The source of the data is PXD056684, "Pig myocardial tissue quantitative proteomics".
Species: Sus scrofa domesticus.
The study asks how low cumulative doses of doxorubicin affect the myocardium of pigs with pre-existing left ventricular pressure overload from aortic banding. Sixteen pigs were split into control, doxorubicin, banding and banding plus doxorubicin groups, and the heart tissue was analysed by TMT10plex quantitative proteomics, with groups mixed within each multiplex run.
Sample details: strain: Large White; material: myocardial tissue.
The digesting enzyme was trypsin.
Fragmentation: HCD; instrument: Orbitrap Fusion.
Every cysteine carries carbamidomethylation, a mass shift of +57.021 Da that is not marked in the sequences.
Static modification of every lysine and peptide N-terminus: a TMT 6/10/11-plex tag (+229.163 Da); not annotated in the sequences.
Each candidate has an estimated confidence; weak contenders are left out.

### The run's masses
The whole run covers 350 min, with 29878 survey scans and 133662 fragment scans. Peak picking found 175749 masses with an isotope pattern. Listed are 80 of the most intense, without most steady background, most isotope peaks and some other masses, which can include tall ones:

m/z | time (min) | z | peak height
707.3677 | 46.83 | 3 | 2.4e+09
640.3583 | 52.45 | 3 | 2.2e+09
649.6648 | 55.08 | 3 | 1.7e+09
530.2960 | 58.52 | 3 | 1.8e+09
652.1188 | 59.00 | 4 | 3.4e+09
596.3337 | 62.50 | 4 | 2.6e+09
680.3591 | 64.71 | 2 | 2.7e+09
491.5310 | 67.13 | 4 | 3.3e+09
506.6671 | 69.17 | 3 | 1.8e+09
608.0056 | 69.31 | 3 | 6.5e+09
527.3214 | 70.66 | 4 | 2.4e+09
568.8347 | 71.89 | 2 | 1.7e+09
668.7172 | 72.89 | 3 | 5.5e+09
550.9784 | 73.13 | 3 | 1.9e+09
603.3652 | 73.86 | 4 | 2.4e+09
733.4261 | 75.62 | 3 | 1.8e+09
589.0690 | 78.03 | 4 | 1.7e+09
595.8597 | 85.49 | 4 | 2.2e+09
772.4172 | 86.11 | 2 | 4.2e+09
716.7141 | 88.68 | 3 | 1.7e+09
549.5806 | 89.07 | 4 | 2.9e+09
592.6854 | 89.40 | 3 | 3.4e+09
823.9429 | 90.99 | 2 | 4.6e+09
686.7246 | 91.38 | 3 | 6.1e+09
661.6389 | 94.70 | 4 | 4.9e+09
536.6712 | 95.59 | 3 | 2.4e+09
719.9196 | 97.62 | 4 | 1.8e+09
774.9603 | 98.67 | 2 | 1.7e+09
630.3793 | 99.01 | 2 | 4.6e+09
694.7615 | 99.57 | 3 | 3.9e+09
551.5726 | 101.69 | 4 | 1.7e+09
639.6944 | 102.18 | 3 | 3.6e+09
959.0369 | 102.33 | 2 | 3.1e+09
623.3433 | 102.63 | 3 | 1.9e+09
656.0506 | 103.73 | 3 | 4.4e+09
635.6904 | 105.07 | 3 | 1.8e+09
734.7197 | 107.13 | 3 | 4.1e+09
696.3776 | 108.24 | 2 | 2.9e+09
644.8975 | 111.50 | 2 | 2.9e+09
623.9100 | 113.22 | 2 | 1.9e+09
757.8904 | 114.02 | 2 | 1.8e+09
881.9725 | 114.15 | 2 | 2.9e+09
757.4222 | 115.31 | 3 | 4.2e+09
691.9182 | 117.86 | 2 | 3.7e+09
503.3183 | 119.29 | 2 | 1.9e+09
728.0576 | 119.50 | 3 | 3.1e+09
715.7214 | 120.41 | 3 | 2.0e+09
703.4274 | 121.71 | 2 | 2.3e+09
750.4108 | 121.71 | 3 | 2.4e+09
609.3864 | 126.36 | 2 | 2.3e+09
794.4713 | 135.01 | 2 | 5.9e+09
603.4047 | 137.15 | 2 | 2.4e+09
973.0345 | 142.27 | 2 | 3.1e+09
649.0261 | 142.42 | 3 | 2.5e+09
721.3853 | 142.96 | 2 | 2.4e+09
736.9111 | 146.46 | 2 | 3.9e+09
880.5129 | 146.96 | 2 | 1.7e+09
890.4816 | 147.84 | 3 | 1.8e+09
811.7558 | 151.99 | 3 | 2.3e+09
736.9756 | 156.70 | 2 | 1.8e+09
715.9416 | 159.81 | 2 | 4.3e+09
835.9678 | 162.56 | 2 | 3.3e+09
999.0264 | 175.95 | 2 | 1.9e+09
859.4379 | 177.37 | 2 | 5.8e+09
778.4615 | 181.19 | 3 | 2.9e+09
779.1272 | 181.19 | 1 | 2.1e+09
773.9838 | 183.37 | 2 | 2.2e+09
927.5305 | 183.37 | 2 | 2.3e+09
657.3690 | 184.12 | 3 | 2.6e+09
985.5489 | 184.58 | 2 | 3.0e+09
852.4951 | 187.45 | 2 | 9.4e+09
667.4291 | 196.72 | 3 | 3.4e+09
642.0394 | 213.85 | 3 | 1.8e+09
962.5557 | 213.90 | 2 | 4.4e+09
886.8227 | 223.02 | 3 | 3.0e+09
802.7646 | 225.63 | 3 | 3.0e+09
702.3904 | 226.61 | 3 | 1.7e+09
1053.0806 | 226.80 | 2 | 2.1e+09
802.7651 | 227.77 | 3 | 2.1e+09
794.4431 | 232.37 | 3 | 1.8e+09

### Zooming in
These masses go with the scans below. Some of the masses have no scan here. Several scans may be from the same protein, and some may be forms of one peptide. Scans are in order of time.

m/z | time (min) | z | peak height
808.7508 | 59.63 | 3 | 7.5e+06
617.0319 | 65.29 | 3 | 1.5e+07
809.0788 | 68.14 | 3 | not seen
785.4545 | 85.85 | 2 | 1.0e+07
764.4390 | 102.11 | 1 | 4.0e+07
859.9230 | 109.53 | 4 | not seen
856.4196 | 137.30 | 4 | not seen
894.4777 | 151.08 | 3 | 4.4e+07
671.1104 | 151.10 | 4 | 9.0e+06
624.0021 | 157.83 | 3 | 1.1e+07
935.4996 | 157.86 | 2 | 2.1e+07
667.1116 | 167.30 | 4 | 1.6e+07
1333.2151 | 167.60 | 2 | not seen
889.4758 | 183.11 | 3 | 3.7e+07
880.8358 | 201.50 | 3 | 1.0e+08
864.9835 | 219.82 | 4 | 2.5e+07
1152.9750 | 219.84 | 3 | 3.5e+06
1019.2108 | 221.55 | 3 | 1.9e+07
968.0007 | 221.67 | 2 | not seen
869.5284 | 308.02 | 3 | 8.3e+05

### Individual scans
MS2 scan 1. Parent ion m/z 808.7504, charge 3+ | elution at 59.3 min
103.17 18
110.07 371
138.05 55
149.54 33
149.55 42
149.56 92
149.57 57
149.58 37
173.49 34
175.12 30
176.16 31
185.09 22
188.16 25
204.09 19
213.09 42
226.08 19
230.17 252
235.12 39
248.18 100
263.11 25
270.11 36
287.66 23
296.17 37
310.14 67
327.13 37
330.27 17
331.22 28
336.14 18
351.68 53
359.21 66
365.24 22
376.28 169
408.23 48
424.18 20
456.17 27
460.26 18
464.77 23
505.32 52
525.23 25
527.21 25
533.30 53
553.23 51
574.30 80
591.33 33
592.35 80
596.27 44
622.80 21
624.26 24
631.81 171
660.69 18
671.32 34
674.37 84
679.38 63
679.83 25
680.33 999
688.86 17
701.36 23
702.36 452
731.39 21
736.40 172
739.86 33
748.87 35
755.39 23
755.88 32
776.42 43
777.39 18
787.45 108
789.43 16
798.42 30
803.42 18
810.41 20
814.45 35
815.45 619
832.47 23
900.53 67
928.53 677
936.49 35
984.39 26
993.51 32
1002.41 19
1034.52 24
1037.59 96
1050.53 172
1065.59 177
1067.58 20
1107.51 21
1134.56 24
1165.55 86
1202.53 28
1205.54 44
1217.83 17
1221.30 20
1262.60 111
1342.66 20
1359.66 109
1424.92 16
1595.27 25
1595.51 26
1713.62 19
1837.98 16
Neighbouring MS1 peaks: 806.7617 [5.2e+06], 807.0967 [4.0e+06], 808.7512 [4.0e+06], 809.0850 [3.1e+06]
Explained peaks: 376.28 y1, 505.32 y2, 592.35 y3, 679.38 y4, 736.40 y5, 936.49 y7, 993.51 y8, 1050.53 y9, 1165.55 y10, 1262.60 y11, 631.81 y11(2+), 1359.66 y12, 680.33 y12(2+), 748.87 y13(2+), 359.21 b1, 460.26 b2, 574.30 b3, 702.36 b4, 815.45 b5, 928.53 b6, 1065.59 b7, 533.30 b7(2+), 789.43 y6-H2O, 622.80 y11-H2O(2+), 671.32 y12-H2O(2+), 739.86 y13-H2O(2+), 798.42 b5-NH3, 331.22 a1, 674.37 a4, 787.45 a5, 900.53 a6, 1037.59 a7, 185.09 internal-PD-CO, 213.09 internal-PD, 235.12 internal-HP, 270.11 internal-PDG, 310.14 internal-PPD, 327.13 internal-PDGG, 424.18 internal-PPDGG, 456.17 internal-PDGGE, 527.21 internal-PDGGEA, 553.23 internal-PPDGGE, 110.07 imm H, 230.17 whole tag
Peptide matches:
#1 ETNQLLHPPDGGEAGSSEK 99%
Protein: Sarcalumenin (SRL, F1RK48)

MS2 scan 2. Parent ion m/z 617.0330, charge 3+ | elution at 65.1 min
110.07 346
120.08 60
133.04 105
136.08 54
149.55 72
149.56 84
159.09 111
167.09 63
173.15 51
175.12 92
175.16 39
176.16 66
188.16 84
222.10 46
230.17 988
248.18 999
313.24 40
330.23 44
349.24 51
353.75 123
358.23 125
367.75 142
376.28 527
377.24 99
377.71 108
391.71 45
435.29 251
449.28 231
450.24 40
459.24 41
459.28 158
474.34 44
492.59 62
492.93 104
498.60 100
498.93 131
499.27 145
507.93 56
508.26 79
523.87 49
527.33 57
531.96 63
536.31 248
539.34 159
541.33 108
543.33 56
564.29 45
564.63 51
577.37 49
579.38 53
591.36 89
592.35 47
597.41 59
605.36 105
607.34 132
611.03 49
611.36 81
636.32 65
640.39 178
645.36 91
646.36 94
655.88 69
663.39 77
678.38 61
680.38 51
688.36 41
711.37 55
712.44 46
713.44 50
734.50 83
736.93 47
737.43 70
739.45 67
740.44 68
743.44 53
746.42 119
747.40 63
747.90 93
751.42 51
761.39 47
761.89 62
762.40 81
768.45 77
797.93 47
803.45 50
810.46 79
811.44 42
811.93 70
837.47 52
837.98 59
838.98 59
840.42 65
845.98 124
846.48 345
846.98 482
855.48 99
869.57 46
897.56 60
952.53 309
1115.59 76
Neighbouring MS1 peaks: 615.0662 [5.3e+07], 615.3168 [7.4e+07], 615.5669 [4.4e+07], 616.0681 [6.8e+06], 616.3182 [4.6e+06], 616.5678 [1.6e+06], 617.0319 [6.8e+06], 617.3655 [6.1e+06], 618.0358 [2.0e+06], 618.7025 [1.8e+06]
Explained peaks: 376.28 y1, 539.34 y2, 640.39 y3, 768.45 y4, 855.48 y5, 952.53 y6, 1115.59 y7, 736.93 y8(2+), 377.24 b1, 734.50 b2, 367.75 b2(2+), 897.56 b3, 449.28 b3(2+), 541.33 b5(2+), 605.36 b6(2+), 655.88 b7(2+), 751.42 y4-NH3, 837.47 y5-H2O, 349.24 a1, 869.57 a3, 611.03 prec-H2O(3+), 611.36 prec-NH3(3+), 120.08 imm F, 136.08 imm Y, 230.17 whole tag, 737.43 y8(2+) 13C
Peptide matches:
#1 FKYPSQTYK 99%
Protein: NADH-ubiquinone oxidoreductase chain 5 (MT-ND5, Q9TDR1)

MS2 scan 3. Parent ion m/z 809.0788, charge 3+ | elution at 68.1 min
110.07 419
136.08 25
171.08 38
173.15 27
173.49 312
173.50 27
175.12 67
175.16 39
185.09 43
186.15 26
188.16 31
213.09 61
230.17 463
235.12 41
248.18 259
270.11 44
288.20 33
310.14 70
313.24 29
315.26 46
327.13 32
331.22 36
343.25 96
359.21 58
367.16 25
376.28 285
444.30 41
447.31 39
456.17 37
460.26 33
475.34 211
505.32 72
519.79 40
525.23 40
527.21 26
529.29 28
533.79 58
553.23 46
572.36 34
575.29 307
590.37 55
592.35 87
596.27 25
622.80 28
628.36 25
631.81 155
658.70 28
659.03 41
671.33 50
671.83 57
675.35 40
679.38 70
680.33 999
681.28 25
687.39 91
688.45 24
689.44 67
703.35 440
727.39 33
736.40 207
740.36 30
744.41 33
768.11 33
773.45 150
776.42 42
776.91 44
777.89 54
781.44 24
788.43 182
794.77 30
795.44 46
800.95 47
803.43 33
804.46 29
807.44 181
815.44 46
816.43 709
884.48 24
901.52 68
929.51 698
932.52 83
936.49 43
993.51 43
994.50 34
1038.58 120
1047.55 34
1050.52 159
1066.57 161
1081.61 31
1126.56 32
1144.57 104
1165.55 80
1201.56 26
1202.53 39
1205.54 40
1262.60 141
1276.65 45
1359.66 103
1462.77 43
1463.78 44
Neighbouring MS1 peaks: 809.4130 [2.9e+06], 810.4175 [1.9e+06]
Relative to scan 1, the neutral mass is about 0.99 Da heavier. The peaks in common include scan 1's y7, y8, y9, y10, y11, y11(2+), y12 and y12(2+). Shifted by that mass: that scan's b3 to 575.29, b4 to 703.35, b5 to 816.43, b6 to 929.51, b7 to 1066.57.
Explained peaks: 376.28 y1, 505.32 y2, 592.35 y3, 679.38 y4, 736.40 y5, 807.44 y6, 936.49 y7, 993.51 y8, 1050.52 y9, 1165.55 y10, 1262.60 y11, 631.81 y11(2+), 1359.66 y12, 680.33 y12(2+), 359.21 b1, 460.26 b2, 575.29 b3, 703.35 b4, 816.43 b5, 929.51 b6, 1066.57 b7, 533.79 b7(2+), 622.80 y11-H2O(2+), 671.33 y12-H2O(2+), 331.22 a1, 675.35 a4, 788.43 a5, 901.52 a6, 1038.58 a7, 185.09 internal-PD-CO, 213.09 internal-PD, 235.12 internal-HP, 270.11 internal-PDG, 310.14 internal-PPD, 327.13 internal-PDGG, 367.16 internal-PPDG, 456.17 internal-PDGGE, 527.21 internal-PDGGEA, 553.23 internal-PPDGGE, 110.07 imm H, 230.17 whole tag, 671.83 y12-H2O(2+) 13C
Peptide matches:
#1 ETN(+0.98)QLLHPPDGGEAGSSEK 98%
Protein: Sarcalumenin (SRL, F1RK48)

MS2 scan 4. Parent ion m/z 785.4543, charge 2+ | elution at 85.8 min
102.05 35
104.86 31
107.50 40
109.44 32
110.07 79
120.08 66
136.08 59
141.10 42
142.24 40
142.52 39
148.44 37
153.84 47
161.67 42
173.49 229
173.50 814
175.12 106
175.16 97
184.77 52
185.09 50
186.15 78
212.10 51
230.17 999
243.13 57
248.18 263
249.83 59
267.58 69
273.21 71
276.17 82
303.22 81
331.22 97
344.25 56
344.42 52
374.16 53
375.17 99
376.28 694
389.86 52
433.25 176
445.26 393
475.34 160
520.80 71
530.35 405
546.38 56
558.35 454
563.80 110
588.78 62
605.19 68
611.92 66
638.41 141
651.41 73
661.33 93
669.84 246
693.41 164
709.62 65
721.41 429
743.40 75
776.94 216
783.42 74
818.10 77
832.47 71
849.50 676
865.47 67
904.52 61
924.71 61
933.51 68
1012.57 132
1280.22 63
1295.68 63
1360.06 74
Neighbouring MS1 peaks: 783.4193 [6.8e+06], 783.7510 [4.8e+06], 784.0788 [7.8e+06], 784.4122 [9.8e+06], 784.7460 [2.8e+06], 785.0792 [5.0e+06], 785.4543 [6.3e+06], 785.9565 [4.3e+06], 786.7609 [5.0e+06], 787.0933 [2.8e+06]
Explained peaks: 376.28 y1, 475.34 y2, 638.41 y3, 849.50 y5, 1012.57 y6, 331.22 b1, 445.26 b2, 558.35 b3, 721.41 b4, 832.47 y5-NH3, 303.22 a1, 530.35 a3, 693.41 a4, 776.94 prec-NH3(2+), 212.10 internal-PN, 375.17 internal-YPN, 136.08 imm Y, 230.17 whole tag
Peptide matches:
#1 TNLYPNYVK 99%
Protein: NADH-ubiquinone oxidoreductase chain 5 (MT-ND5, Q9TDR1)

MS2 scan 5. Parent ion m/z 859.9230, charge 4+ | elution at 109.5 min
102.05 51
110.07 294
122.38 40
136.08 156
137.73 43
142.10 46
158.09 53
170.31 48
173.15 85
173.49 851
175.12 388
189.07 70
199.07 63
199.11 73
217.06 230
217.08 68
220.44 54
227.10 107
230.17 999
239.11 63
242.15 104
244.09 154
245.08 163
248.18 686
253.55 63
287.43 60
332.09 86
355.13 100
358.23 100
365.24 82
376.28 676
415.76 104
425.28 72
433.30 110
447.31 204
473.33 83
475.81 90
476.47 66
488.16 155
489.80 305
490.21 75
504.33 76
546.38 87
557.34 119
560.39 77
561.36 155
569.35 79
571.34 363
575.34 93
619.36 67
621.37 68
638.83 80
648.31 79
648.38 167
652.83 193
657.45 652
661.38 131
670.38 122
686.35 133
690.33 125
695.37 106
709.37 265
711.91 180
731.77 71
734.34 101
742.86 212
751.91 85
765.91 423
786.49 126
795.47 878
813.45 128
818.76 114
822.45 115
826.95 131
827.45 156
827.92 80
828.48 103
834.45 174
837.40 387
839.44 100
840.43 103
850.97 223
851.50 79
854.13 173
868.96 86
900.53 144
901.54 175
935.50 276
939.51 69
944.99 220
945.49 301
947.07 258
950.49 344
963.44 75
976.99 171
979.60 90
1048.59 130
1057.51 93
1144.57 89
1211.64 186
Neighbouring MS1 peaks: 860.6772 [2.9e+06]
Explained peaks: 175.12 y1, 690.33 y5, 837.40 y6, 950.49 y7, 1144.57 y9, 742.86 y12(2+), 425.28 b3(2+), 489.80 b4(2+), 571.34 b5(2+), 670.38 b7(2+), 868.96 b10(2+), 976.99 b12(2+), 158.09 y1-NH3, 734.34 y12-NH3(2+), 661.38 b7-H2O(2+), 365.24 a1, 102.05 imm E, 110.07 imm H, 136.08 imm Y, 230.17 whole tag
Peptide matches:
#1 YKVEYPTM(+15.99)YSTDPENGHLFNCIQR 90%
Protein: Glutathione S-transferase 3, mitochondrial (MGST3, A0A8D0ITP4)

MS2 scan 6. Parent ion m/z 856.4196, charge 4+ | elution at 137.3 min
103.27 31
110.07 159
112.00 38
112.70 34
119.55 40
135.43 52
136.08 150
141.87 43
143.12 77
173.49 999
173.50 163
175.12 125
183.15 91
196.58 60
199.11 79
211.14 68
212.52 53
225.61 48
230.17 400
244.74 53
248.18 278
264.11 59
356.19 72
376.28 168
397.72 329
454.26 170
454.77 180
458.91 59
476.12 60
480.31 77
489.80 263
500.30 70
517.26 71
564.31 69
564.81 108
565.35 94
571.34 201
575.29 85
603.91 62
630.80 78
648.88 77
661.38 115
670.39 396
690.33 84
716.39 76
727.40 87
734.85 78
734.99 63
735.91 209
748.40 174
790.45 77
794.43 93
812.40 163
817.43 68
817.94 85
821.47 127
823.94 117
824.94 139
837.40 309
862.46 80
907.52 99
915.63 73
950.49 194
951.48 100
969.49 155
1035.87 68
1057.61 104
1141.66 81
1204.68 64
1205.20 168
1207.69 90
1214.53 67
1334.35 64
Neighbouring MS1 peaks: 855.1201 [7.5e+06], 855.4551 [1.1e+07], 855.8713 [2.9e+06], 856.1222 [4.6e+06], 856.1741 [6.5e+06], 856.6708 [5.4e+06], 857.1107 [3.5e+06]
Explained peaks: 175.12 y1, 690.33 y5, 837.40 y6, 950.49 y7, 489.80 b4(2+), 1141.66 b5, 571.34 b5(2+), 670.39 b7(2+), 735.91 b8(2+), 817.43 b9(2+), 661.38 b7-H2O(2+), 110.07 imm H, 136.08 imm Y, 230.17 whole tag, 817.94 b9(2+) 13C
Peptide matches:
#1 YKVEYPTMYSTDPEN(+0.98)GHLFNCIQR with an M+1 precursor 90%
Protein: Glutathione S-transferase 3, mitochondrial (MGST3, A0A8D0ITP4)

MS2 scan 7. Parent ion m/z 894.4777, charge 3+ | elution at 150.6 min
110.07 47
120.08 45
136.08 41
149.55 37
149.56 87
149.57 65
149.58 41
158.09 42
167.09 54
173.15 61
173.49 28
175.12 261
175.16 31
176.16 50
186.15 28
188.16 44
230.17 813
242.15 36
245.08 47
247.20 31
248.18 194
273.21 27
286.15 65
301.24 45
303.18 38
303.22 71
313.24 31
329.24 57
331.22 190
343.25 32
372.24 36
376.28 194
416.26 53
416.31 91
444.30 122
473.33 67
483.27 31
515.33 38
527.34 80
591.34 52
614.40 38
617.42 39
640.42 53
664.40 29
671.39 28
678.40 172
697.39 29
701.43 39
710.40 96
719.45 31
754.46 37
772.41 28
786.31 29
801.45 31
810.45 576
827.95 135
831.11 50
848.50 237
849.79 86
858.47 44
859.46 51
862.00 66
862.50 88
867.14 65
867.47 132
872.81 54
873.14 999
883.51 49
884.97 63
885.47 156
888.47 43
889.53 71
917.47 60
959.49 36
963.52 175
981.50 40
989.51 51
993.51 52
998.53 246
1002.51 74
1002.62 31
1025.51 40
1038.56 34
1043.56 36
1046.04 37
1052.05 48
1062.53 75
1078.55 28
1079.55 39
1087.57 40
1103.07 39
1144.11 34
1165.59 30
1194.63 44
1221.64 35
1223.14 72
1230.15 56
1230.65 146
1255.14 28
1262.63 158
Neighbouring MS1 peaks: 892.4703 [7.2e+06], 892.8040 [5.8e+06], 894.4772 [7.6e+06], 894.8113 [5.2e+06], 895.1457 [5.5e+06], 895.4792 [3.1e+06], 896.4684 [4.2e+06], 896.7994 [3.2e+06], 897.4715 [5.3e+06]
Explained peaks: 175.12 y1, 303.18 y2, 416.26 y3, 515.33 y4, 614.40 y5, 701.43 y6, 848.50 y7, 963.52 y8, 1078.55 y9, 1165.59 y10, 1262.63 y11, 810.45 y12(2+), 989.51 y15(2+), 1046.04 y16(2+), 331.22 b1, 444.30 b2, 591.34 b3, 1062.53 b7, 710.40 b8(2+), 917.47 b12(2+), 158.09 y1-NH3, 286.15 y2-NH3, 859.46 y13-NH3(2+), 527.34 b3-CH4SO, 640.42 b4-CH4SO, 754.46 b5-CH4SO, 883.51 b6-CH4SO, 998.53 b7-CH4SO, 1025.51 b14-H2O(2+), 303.22 a1, 416.31 a2, 873.14 prec-CH4SO(3+), 888.47 prec-H2O(3+), 120.08 imm F, 230.17 whole tag
Peptide matches:
#1 TLM(+15.99)LNEDKPSDDFSVVLQR 99%
Protein: Sarcalumenin (SRL, F1RK48)

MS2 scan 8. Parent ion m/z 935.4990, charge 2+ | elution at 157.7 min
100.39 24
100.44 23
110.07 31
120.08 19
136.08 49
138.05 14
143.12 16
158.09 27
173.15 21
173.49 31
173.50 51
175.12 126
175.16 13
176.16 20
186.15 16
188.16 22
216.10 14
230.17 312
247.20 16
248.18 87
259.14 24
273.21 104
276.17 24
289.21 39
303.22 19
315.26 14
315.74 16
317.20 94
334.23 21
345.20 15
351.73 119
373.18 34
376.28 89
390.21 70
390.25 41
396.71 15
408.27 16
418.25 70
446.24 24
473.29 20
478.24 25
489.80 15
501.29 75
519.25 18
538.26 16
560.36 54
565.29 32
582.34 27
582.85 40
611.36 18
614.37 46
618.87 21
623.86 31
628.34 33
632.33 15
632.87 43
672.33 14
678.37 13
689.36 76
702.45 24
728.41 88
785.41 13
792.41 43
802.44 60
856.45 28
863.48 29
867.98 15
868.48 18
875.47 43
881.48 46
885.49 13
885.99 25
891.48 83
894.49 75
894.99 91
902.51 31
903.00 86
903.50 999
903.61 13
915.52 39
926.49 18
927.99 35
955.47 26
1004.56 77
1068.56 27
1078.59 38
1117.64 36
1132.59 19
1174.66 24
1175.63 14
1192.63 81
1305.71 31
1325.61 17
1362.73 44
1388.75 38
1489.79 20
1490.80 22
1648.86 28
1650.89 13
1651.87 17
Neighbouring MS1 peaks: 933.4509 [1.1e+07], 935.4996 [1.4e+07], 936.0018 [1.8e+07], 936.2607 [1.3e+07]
Explained peaks: 175.12 y1, 276.17 y2, 390.21 y3, 519.25 y4, 632.33 y5, 689.36 y6, 802.44 y7, 915.52 y8, 1078.59 y9, 1192.63 y10, 1305.71 y11, 317.20 b1, 418.25 b2, 565.29 b3, 678.37 b4, 792.41 b5, 955.47 b6, 1068.56 b7, 158.09 y1-NH3, 259.14 y2-NH3, 373.18 y3-NH3, 672.33 y6-NH3, 785.41 y7-NH3, 1388.75 y12-CH4SO, 1489.79 y13-CH4SO, 501.29 b3-CH4SO, 614.37 b4-CH4SO, 728.41 b5-CH4SO, 891.48 b6-CH4SO, 1004.56 b7-CH4SO, 1117.64 b8-CH4SO, 1174.66 b9-CH4SO, 289.21 a1, 390.25 a2, 903.50 prec-CH4SO(2+), 926.49 prec-H2O(2+), 136.08 imm Y, 230.17 whole tag, 1490.80 y13-CH4SO 13C
Peptide matches:
#1 STM(+15.99)INYLLGLENTR 99%
Protein: Sarcalumenin (SRL, F1RK48)

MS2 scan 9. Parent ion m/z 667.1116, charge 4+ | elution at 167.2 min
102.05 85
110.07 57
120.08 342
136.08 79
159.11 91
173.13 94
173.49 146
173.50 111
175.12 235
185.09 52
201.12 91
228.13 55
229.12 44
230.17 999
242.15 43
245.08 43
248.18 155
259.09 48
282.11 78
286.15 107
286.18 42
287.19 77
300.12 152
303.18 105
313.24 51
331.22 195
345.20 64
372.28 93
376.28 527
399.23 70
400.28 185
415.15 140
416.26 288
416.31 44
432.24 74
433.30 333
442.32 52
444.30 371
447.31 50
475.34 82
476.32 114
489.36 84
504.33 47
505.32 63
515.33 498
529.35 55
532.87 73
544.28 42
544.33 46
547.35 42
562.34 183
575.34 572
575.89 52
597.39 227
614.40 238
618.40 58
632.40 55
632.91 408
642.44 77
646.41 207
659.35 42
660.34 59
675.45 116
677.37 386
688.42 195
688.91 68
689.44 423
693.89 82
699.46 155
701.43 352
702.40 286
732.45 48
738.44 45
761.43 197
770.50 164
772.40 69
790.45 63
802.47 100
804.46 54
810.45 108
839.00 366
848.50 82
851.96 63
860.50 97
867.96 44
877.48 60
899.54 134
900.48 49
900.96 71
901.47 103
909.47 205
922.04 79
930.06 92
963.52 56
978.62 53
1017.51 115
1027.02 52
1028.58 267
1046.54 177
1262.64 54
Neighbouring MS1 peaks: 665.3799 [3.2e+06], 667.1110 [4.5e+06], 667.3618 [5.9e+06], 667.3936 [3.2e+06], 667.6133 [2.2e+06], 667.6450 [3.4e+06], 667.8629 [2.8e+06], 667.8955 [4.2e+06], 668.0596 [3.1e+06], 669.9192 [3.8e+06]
Compared with scan 7, this peptide measures about 15.99 Da lighter. Shared peaks include that scan's y3, y4, y5, y6, y7, y8, y11 and y12(2+). Moved by the same mass, divided by the ion's charge: scan 7's b3 to 575.34, b7 to 1046.54, b8(2+) to 702.40, b12(2+) to 909.47.
Explained peaks: 175.12 y1, 303.18 y2, 416.26 y3, 515.33 y4, 614.40 y5, 701.43 y6, 848.50 y7, 963.52 y8, 1262.64 y11, 810.45 y12(2+), 867.96 y13(2+), 331.22 b1, 444.30 b2, 575.34 b3, 688.42 b4, 802.47 b5, 1046.54 b7, 702.40 b8(2+), 851.96 b11(2+), 909.47 b12(2+), 286.15 y2-NH3, 399.23 y3-NH3, 693.89 b8-NH3(2+), 900.96 b12-NH3(2+), 1017.51 b14-H2O(2+), 416.31 a2, 547.35 a3, 282.11 internal-PSD-H2O, 286.18 internal-SVV, 300.12 internal-PSD, 415.15 internal-PSDD, 102.05 imm E, 120.08 imm F, 230.17 whole tag, 901.47 b12-NH3(2+) 13C
Peptide matches:
#1 TLMLNEDKPSDDFSVVLQR 99%
Protein: Sarcalumenin (SRL, F1RK48)

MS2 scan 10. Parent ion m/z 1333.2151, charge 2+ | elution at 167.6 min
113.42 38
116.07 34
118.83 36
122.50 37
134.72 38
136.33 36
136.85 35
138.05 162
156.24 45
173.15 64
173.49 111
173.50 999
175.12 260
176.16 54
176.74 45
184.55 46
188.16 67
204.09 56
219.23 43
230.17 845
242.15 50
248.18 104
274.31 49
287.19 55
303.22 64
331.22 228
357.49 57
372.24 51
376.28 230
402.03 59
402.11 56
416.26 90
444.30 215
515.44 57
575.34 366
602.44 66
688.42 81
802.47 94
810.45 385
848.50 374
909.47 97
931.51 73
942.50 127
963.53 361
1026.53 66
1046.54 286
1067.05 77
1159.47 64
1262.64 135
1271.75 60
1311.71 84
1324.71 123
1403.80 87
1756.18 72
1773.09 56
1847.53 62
Same neutral mass as scan 9, in a different charge state and at about the same time. Shared peaks include that scan's b7, b12(2+), y1, y3, y7, y8, y11 and y12(2+).
Explained peaks: 175.12 y1, 416.26 y3, 848.50 y7, 963.53 y8, 1262.64 y11, 810.45 y12(2+), 331.22 b1, 444.30 b2, 575.34 b3, 688.42 b4, 802.47 b5, 931.51 b6, 1046.54 b7, 1403.80 b8, 909.47 b12(2+), 1026.53 b14(2+), 1067.05 b15-H2O(2+), 303.22 a1, 1324.71 prec-NH3(2+), 242.15 internal-LQ, 230.17 whole tag
Peptide matches:
#1 TLMLNEDKPSDDFSVVLQR 99%
Protein: Sarcalumenin (SRL, F1RK48)

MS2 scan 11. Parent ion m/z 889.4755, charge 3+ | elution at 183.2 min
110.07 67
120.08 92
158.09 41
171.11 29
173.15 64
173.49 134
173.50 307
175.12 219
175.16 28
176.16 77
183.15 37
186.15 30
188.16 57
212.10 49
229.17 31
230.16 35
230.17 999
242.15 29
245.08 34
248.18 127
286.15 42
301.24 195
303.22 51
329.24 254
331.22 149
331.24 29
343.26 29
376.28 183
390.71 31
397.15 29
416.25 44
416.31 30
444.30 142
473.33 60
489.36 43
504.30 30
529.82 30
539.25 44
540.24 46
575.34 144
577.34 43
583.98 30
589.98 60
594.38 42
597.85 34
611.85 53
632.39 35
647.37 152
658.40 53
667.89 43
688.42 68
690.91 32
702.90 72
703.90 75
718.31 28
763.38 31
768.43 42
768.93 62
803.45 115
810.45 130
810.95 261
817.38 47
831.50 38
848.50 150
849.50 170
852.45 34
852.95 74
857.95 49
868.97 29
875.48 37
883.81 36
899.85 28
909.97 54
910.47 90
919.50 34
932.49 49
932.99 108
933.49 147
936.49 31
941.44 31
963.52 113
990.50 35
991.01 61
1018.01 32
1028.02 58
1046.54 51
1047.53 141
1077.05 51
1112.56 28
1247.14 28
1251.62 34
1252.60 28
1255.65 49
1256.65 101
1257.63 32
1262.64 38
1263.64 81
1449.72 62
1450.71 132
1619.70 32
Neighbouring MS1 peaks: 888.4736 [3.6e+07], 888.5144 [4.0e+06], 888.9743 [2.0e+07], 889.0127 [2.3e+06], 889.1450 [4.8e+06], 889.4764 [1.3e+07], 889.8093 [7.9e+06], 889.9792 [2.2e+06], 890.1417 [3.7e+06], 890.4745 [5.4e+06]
Relative to scan 9, the neutral mass is about 0.99 Da heavier. Recurring here: that scan's b2, b3, b4, y1, y7, y8, y11 and y12(2+). Shifted by that mass, divided by the ion's charge: scan 9's b5 to 803.45, b7 to 1047.53, b8(2+) to 702.90, b11(2+) to 852.45, b12(2+) to 909.97.
Explained peaks: 175.12 y1, 848.50 y7, 963.52 y8, 1262.64 y11, 810.45 y12(2+), 1046.54 y16(2+), 331.22 b1, 444.30 b2, 575.34 b3, 688.42 b4, 803.45 b5, 932.49 b6, 1047.53 b7, 702.90 b8(2+), 852.45 b11(2+), 909.97 b12(2+), 158.09 y1-NH3, 286.15 y2-NH3, 1018.01 b14-H2O(2+), 303.22 a1, 416.31 a2, 883.81 prec-NH3(3+), 120.08 imm F, 230.17 whole tag, 910.47 b12(2+) 13C
Peptide matches:
#1 TLMLN(+0.98)EDKPSDDFSVVLQR 99%
Protein: Sarcalumenin (SRL, F1RK48)

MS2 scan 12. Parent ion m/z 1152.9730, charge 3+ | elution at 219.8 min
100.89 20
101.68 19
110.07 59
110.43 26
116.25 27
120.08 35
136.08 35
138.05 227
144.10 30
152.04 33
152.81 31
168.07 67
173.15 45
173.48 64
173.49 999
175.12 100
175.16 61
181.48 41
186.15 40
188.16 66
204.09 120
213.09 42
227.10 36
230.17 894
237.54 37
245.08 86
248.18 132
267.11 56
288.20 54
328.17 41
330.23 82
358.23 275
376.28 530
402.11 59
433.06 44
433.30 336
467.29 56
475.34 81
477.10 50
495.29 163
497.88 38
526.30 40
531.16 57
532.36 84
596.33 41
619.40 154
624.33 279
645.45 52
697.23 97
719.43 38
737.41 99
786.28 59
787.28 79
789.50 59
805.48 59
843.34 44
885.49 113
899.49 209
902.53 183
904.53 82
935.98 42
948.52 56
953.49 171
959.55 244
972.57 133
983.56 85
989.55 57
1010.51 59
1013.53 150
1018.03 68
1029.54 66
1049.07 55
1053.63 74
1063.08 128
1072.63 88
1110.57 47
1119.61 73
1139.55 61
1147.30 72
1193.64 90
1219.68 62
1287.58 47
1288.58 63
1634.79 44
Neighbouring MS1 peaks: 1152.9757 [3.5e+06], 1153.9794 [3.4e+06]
Explained peaks: 376.28 y1, 433.30 y2, 532.36 y3, 619.40 y4, 805.48 y5, 902.53 y6, 959.55 y7, 1072.63 y8, 358.23 b1, 495.29 b2, 624.33 b3, 737.41 b4, 953.49 b6, 1010.51 b7, 1139.55 b8, 899.49 b12(2+), 1013.53 b14(2+), 1063.08 b15(2+), 1119.61 b16(2+), 885.49 y6-NH3, 330.23 a1, 467.29 a2, 596.33 a3, 1147.30 prec-NH3(3+), 267.11 internal-HE, 328.17 internal-PMV, 110.07 imm H, 120.08 imm F, 230.17 whole tag
Peptide matches:
#1 QHEITDGEITSKPMVLFLGPWSVGK 99%
Protein: Sarcalumenin (SRL, F1RK48)

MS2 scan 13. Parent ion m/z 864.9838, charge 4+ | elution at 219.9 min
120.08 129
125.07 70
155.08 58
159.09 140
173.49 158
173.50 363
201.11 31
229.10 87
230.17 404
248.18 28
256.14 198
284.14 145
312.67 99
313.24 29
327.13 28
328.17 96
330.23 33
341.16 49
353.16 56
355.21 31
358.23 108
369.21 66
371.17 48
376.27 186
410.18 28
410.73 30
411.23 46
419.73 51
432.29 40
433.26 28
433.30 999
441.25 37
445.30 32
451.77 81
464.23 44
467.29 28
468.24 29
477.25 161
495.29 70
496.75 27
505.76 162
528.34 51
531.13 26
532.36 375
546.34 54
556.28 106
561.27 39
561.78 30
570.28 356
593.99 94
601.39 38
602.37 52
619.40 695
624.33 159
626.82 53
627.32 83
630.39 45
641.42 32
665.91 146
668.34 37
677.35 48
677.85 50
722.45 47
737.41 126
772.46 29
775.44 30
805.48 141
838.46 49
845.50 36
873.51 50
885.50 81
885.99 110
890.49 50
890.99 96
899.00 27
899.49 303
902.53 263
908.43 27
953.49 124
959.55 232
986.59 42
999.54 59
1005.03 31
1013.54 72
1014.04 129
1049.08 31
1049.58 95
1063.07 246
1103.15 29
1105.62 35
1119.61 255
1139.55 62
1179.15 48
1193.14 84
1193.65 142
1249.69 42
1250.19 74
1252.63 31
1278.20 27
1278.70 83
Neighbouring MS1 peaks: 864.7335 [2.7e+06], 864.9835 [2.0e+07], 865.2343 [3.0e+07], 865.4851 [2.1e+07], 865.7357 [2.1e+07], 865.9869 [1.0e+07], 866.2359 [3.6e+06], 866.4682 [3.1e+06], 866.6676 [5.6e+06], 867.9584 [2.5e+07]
Same neutral mass as scan 12, at another charge and at about the same time. Shared peaks include that scan's b16(2+), y1, y2, y3, y4, y5, y6 and y7.
Explained peaks: 376.27 y1, 433.30 y2, 532.36 y3, 619.40 y4, 805.48 y5, 902.53 y6, 451.77 y6(2+), 959.55 y7, 1103.15 y16(2+), 358.23 b1, 495.29 b2, 624.33 b3, 312.67 b3(2+), 737.41 b4, 369.21 b4(2+), 838.46 b5, 419.73 b5(2+), 953.49 b6, 477.25 b6(2+), 505.76 b7(2+), 1139.55 b8, 570.28 b8(2+), 1252.63 b9, 626.82 b9(2+), 677.35 b10(2+), 899.49 b12(2+), 1013.54 b14(2+), 1063.07 b15(2+), 1119.61 b16(2+), 1193.14 b17(2+), 1249.69 b18(2+), 1278.20 b19(2+), 601.39 y4-H2O, 602.37 y4-NH3, 885.50 y6-NH3, 410.73 b5-H2O(2+), 468.24 b6-H2O(2+), 496.75 b7-H2O(2+), 561.27 b8-H2O(2+), 668.34 b10-H2O(2+), 890.49 b12-H2O(2+), 330.23 a1, 467.29 a2, 155.08 internal-GP, 201.11 internal-PM-CO, 229.10 internal-PM, 256.14 internal-PW-CO, 284.14 internal-PW, 328.17 internal-PMV, 341.16 internal-GPW, 353.16 internal-PWS-H2O, 371.17 internal-PWS, 441.25 internal-PMVL, 445.30 internal-SK, 528.34 internal-TSK-H2O, 546.34 internal-TSK, 120.08 imm F, 159.09 imm W, 230.17 whole tag, 677.85 b10(2+) 13C, 890.99 b12-H2O(2+) 13C, 1014.04 b14(2+) 13C, 1193.65 b17(2+) 13C, 1250.19 b18(2+) 13C
Peptide matches:
#1 QHEITDGEITSKPMVLFLGPWSVGK 99%
Protein: Sarcalumenin (SRL, F1RK48)

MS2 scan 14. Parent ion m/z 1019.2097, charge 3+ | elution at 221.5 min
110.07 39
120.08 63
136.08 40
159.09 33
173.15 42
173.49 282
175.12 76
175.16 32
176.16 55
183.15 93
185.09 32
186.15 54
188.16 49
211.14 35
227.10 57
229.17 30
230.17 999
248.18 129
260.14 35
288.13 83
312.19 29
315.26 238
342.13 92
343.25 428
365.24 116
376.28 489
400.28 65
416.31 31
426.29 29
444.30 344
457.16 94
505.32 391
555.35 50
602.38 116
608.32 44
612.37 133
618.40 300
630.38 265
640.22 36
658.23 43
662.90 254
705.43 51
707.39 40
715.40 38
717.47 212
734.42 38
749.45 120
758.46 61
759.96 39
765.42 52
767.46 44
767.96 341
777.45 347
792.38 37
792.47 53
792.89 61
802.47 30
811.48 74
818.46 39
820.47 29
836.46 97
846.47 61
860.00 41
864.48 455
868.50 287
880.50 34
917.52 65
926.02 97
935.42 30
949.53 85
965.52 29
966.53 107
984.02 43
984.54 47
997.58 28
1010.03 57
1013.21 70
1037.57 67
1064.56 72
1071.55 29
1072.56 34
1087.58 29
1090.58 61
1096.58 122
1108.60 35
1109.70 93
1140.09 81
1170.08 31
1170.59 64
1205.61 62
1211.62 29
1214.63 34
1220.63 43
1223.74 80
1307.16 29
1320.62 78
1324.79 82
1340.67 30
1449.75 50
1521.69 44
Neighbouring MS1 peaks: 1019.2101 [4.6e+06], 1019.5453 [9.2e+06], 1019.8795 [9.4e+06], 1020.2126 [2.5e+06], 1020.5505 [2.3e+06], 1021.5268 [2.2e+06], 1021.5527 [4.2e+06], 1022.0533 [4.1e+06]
Explained peaks: 376.28 y1, 505.32 y2, 618.40 y3, 705.43 y4, 792.47 y5, 343.25 b1, 1340.67 b20(2+), 1108.60 b7-H2O, 315.26 a1, 1013.21 prec-H2O(3+), 110.07 imm H, 120.08 imm F, 230.17 whole tag
Peptide matches:
#1 IRDVEHFFM(+15.99)CLLAICISSLEK 65%
#2 anything else 35%
Protein: Uncharacterized protein (A0A8D2BQJ9), if the peptide is right

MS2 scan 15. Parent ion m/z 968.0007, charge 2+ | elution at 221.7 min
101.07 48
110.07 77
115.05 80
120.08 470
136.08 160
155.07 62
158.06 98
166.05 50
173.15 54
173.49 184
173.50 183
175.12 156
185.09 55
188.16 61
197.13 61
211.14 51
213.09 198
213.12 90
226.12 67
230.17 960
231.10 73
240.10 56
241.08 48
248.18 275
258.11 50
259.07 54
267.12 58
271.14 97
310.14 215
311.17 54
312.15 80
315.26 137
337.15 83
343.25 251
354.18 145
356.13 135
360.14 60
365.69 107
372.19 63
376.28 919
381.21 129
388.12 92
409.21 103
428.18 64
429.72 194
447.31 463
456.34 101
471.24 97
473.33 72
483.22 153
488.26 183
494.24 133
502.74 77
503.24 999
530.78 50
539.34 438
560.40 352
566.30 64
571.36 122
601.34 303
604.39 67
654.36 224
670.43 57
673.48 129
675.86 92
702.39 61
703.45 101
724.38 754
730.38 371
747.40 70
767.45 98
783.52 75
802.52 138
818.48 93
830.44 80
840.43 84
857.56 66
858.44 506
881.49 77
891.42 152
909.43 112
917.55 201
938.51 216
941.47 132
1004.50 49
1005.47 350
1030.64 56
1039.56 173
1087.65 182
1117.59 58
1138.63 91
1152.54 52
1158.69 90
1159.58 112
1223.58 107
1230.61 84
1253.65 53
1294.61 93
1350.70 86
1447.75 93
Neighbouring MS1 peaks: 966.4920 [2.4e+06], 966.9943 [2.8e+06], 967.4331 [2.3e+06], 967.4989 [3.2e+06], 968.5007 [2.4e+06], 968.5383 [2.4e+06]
Explained peaks: none
Peptide matches: unknown

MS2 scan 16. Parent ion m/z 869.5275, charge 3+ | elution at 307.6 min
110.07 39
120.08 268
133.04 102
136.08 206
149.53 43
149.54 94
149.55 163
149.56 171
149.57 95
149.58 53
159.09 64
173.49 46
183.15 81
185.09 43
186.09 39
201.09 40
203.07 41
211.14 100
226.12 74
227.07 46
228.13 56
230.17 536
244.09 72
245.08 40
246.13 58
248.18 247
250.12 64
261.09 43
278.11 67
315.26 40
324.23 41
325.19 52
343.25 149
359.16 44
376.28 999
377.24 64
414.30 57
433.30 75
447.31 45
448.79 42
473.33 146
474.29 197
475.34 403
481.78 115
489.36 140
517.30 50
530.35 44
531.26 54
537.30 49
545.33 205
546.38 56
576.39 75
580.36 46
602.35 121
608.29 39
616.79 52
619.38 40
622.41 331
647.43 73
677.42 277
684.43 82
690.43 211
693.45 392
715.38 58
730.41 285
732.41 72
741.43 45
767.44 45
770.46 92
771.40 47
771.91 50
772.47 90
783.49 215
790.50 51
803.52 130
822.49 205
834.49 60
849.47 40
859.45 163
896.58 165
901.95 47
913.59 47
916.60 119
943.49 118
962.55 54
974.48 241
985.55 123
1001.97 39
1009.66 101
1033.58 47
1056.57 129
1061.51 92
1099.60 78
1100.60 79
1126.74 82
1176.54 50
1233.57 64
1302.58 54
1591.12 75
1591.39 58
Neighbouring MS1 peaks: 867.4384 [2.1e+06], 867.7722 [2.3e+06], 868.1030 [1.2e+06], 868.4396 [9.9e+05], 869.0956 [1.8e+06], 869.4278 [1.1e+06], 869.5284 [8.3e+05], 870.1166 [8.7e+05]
Explained peaks: 376.28 y1, 489.36 y2, 576.39 y3, 690.43 y4, 803.52 y5, 916.60 y6, 1126.74 y8, 377.24 b1, 474.29 b2, 684.43 b4, 783.49 b5, 896.58 b6, 1009.66 b7, 324.23 internal-PLL, 325.19 internal-NPL, 120.08 imm F, 230.17 whole tag
Peptide matches:
#1 FPPLVLINENNPLLINSIK 99%
Protein: NADH-ubiquinone oxidoreductase chain 5 (MT-ND5, Q9TDR1)
Probably mixed in: LMAGQEDSNGCINYEAFVK, charge 3, m/z 868.76; its peaks: 475.34 y2, 545.33 b3, 602.35 b4, 622.41 y3, 693.45 y4, 730.41 b5, 822.49 y5, 859.45 b6, 974.48 b7, 985.55 y6, 1061.51 b8, 1099.60 y7

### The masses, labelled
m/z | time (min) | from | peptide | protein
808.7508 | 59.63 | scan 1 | ETNQLLHPPDGGEAGSSEK | SRL
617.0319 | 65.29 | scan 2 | FKYPSQTYK | MT-ND5
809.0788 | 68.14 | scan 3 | ETN(+0.98)QLLHPPDGGEAGSSEK | SRL
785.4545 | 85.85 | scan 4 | TNLYPNYVK | MT-ND5
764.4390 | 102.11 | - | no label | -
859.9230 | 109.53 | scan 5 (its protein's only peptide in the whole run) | YKVEYPTM(+15.99)YSTDPENGHLFNCIQR | MGST3 (rests on one peptide)
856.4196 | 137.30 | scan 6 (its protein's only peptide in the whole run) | YKVEYPTMYSTDPEN(+0.98)GHLFNCIQR with an M+1 precursor | MGST3 (rests on one peptide)
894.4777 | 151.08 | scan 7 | TLM(+15.99)LNEDKPSDDFSVVLQR | SRL
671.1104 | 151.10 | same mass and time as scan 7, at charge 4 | TLM(+15.99)LNEDKPSDDFSVVLQR | SRL
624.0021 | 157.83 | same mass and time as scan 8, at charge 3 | STM(+15.99)INYLLGLENTR | SRL
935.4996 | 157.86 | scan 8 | STM(+15.99)INYLLGLENTR | SRL
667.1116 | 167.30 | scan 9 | TLMLNEDKPSDDFSVVLQR | SRL
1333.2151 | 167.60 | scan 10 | TLMLNEDKPSDDFSVVLQR | SRL
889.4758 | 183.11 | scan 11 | TLMLN(+0.98)EDKPSDDFSVVLQR | SRL
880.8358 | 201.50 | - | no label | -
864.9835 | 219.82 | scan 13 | QHEITDGEITSKPMVLFLGPWSVGK | SRL
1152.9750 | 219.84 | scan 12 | QHEITDGEITSKPMVLFLGPWSVGK | SRL
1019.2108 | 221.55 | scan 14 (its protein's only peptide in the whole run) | IRDVEHFFM(+15.99)CLLAICISSLEK (uncertain) | Uncharacterized protein (A0A8D2BQJ9), if the peptide is right (rests on one peptide)
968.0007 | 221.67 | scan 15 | no label | -
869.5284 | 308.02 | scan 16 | FPPLVLINENNPLLINSIK | MT-ND5

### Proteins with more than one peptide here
- Scans 1, 3, 7, 8, 9, 10, 11, 12 and 13: 4 peptides of Sarcalumenin (SRL, F1RK48). These scans cover residues 63-81, 372-390 and 413-451 of its 804 residues.
- Scans 2, 4 and 16: 3 peptides of NADH-ubiquinone oxidoreductase chain 5 (MT-ND5, Q9TDR1). These scans cover residues 29-37, 437-455 and 513-521 of its 606 residues.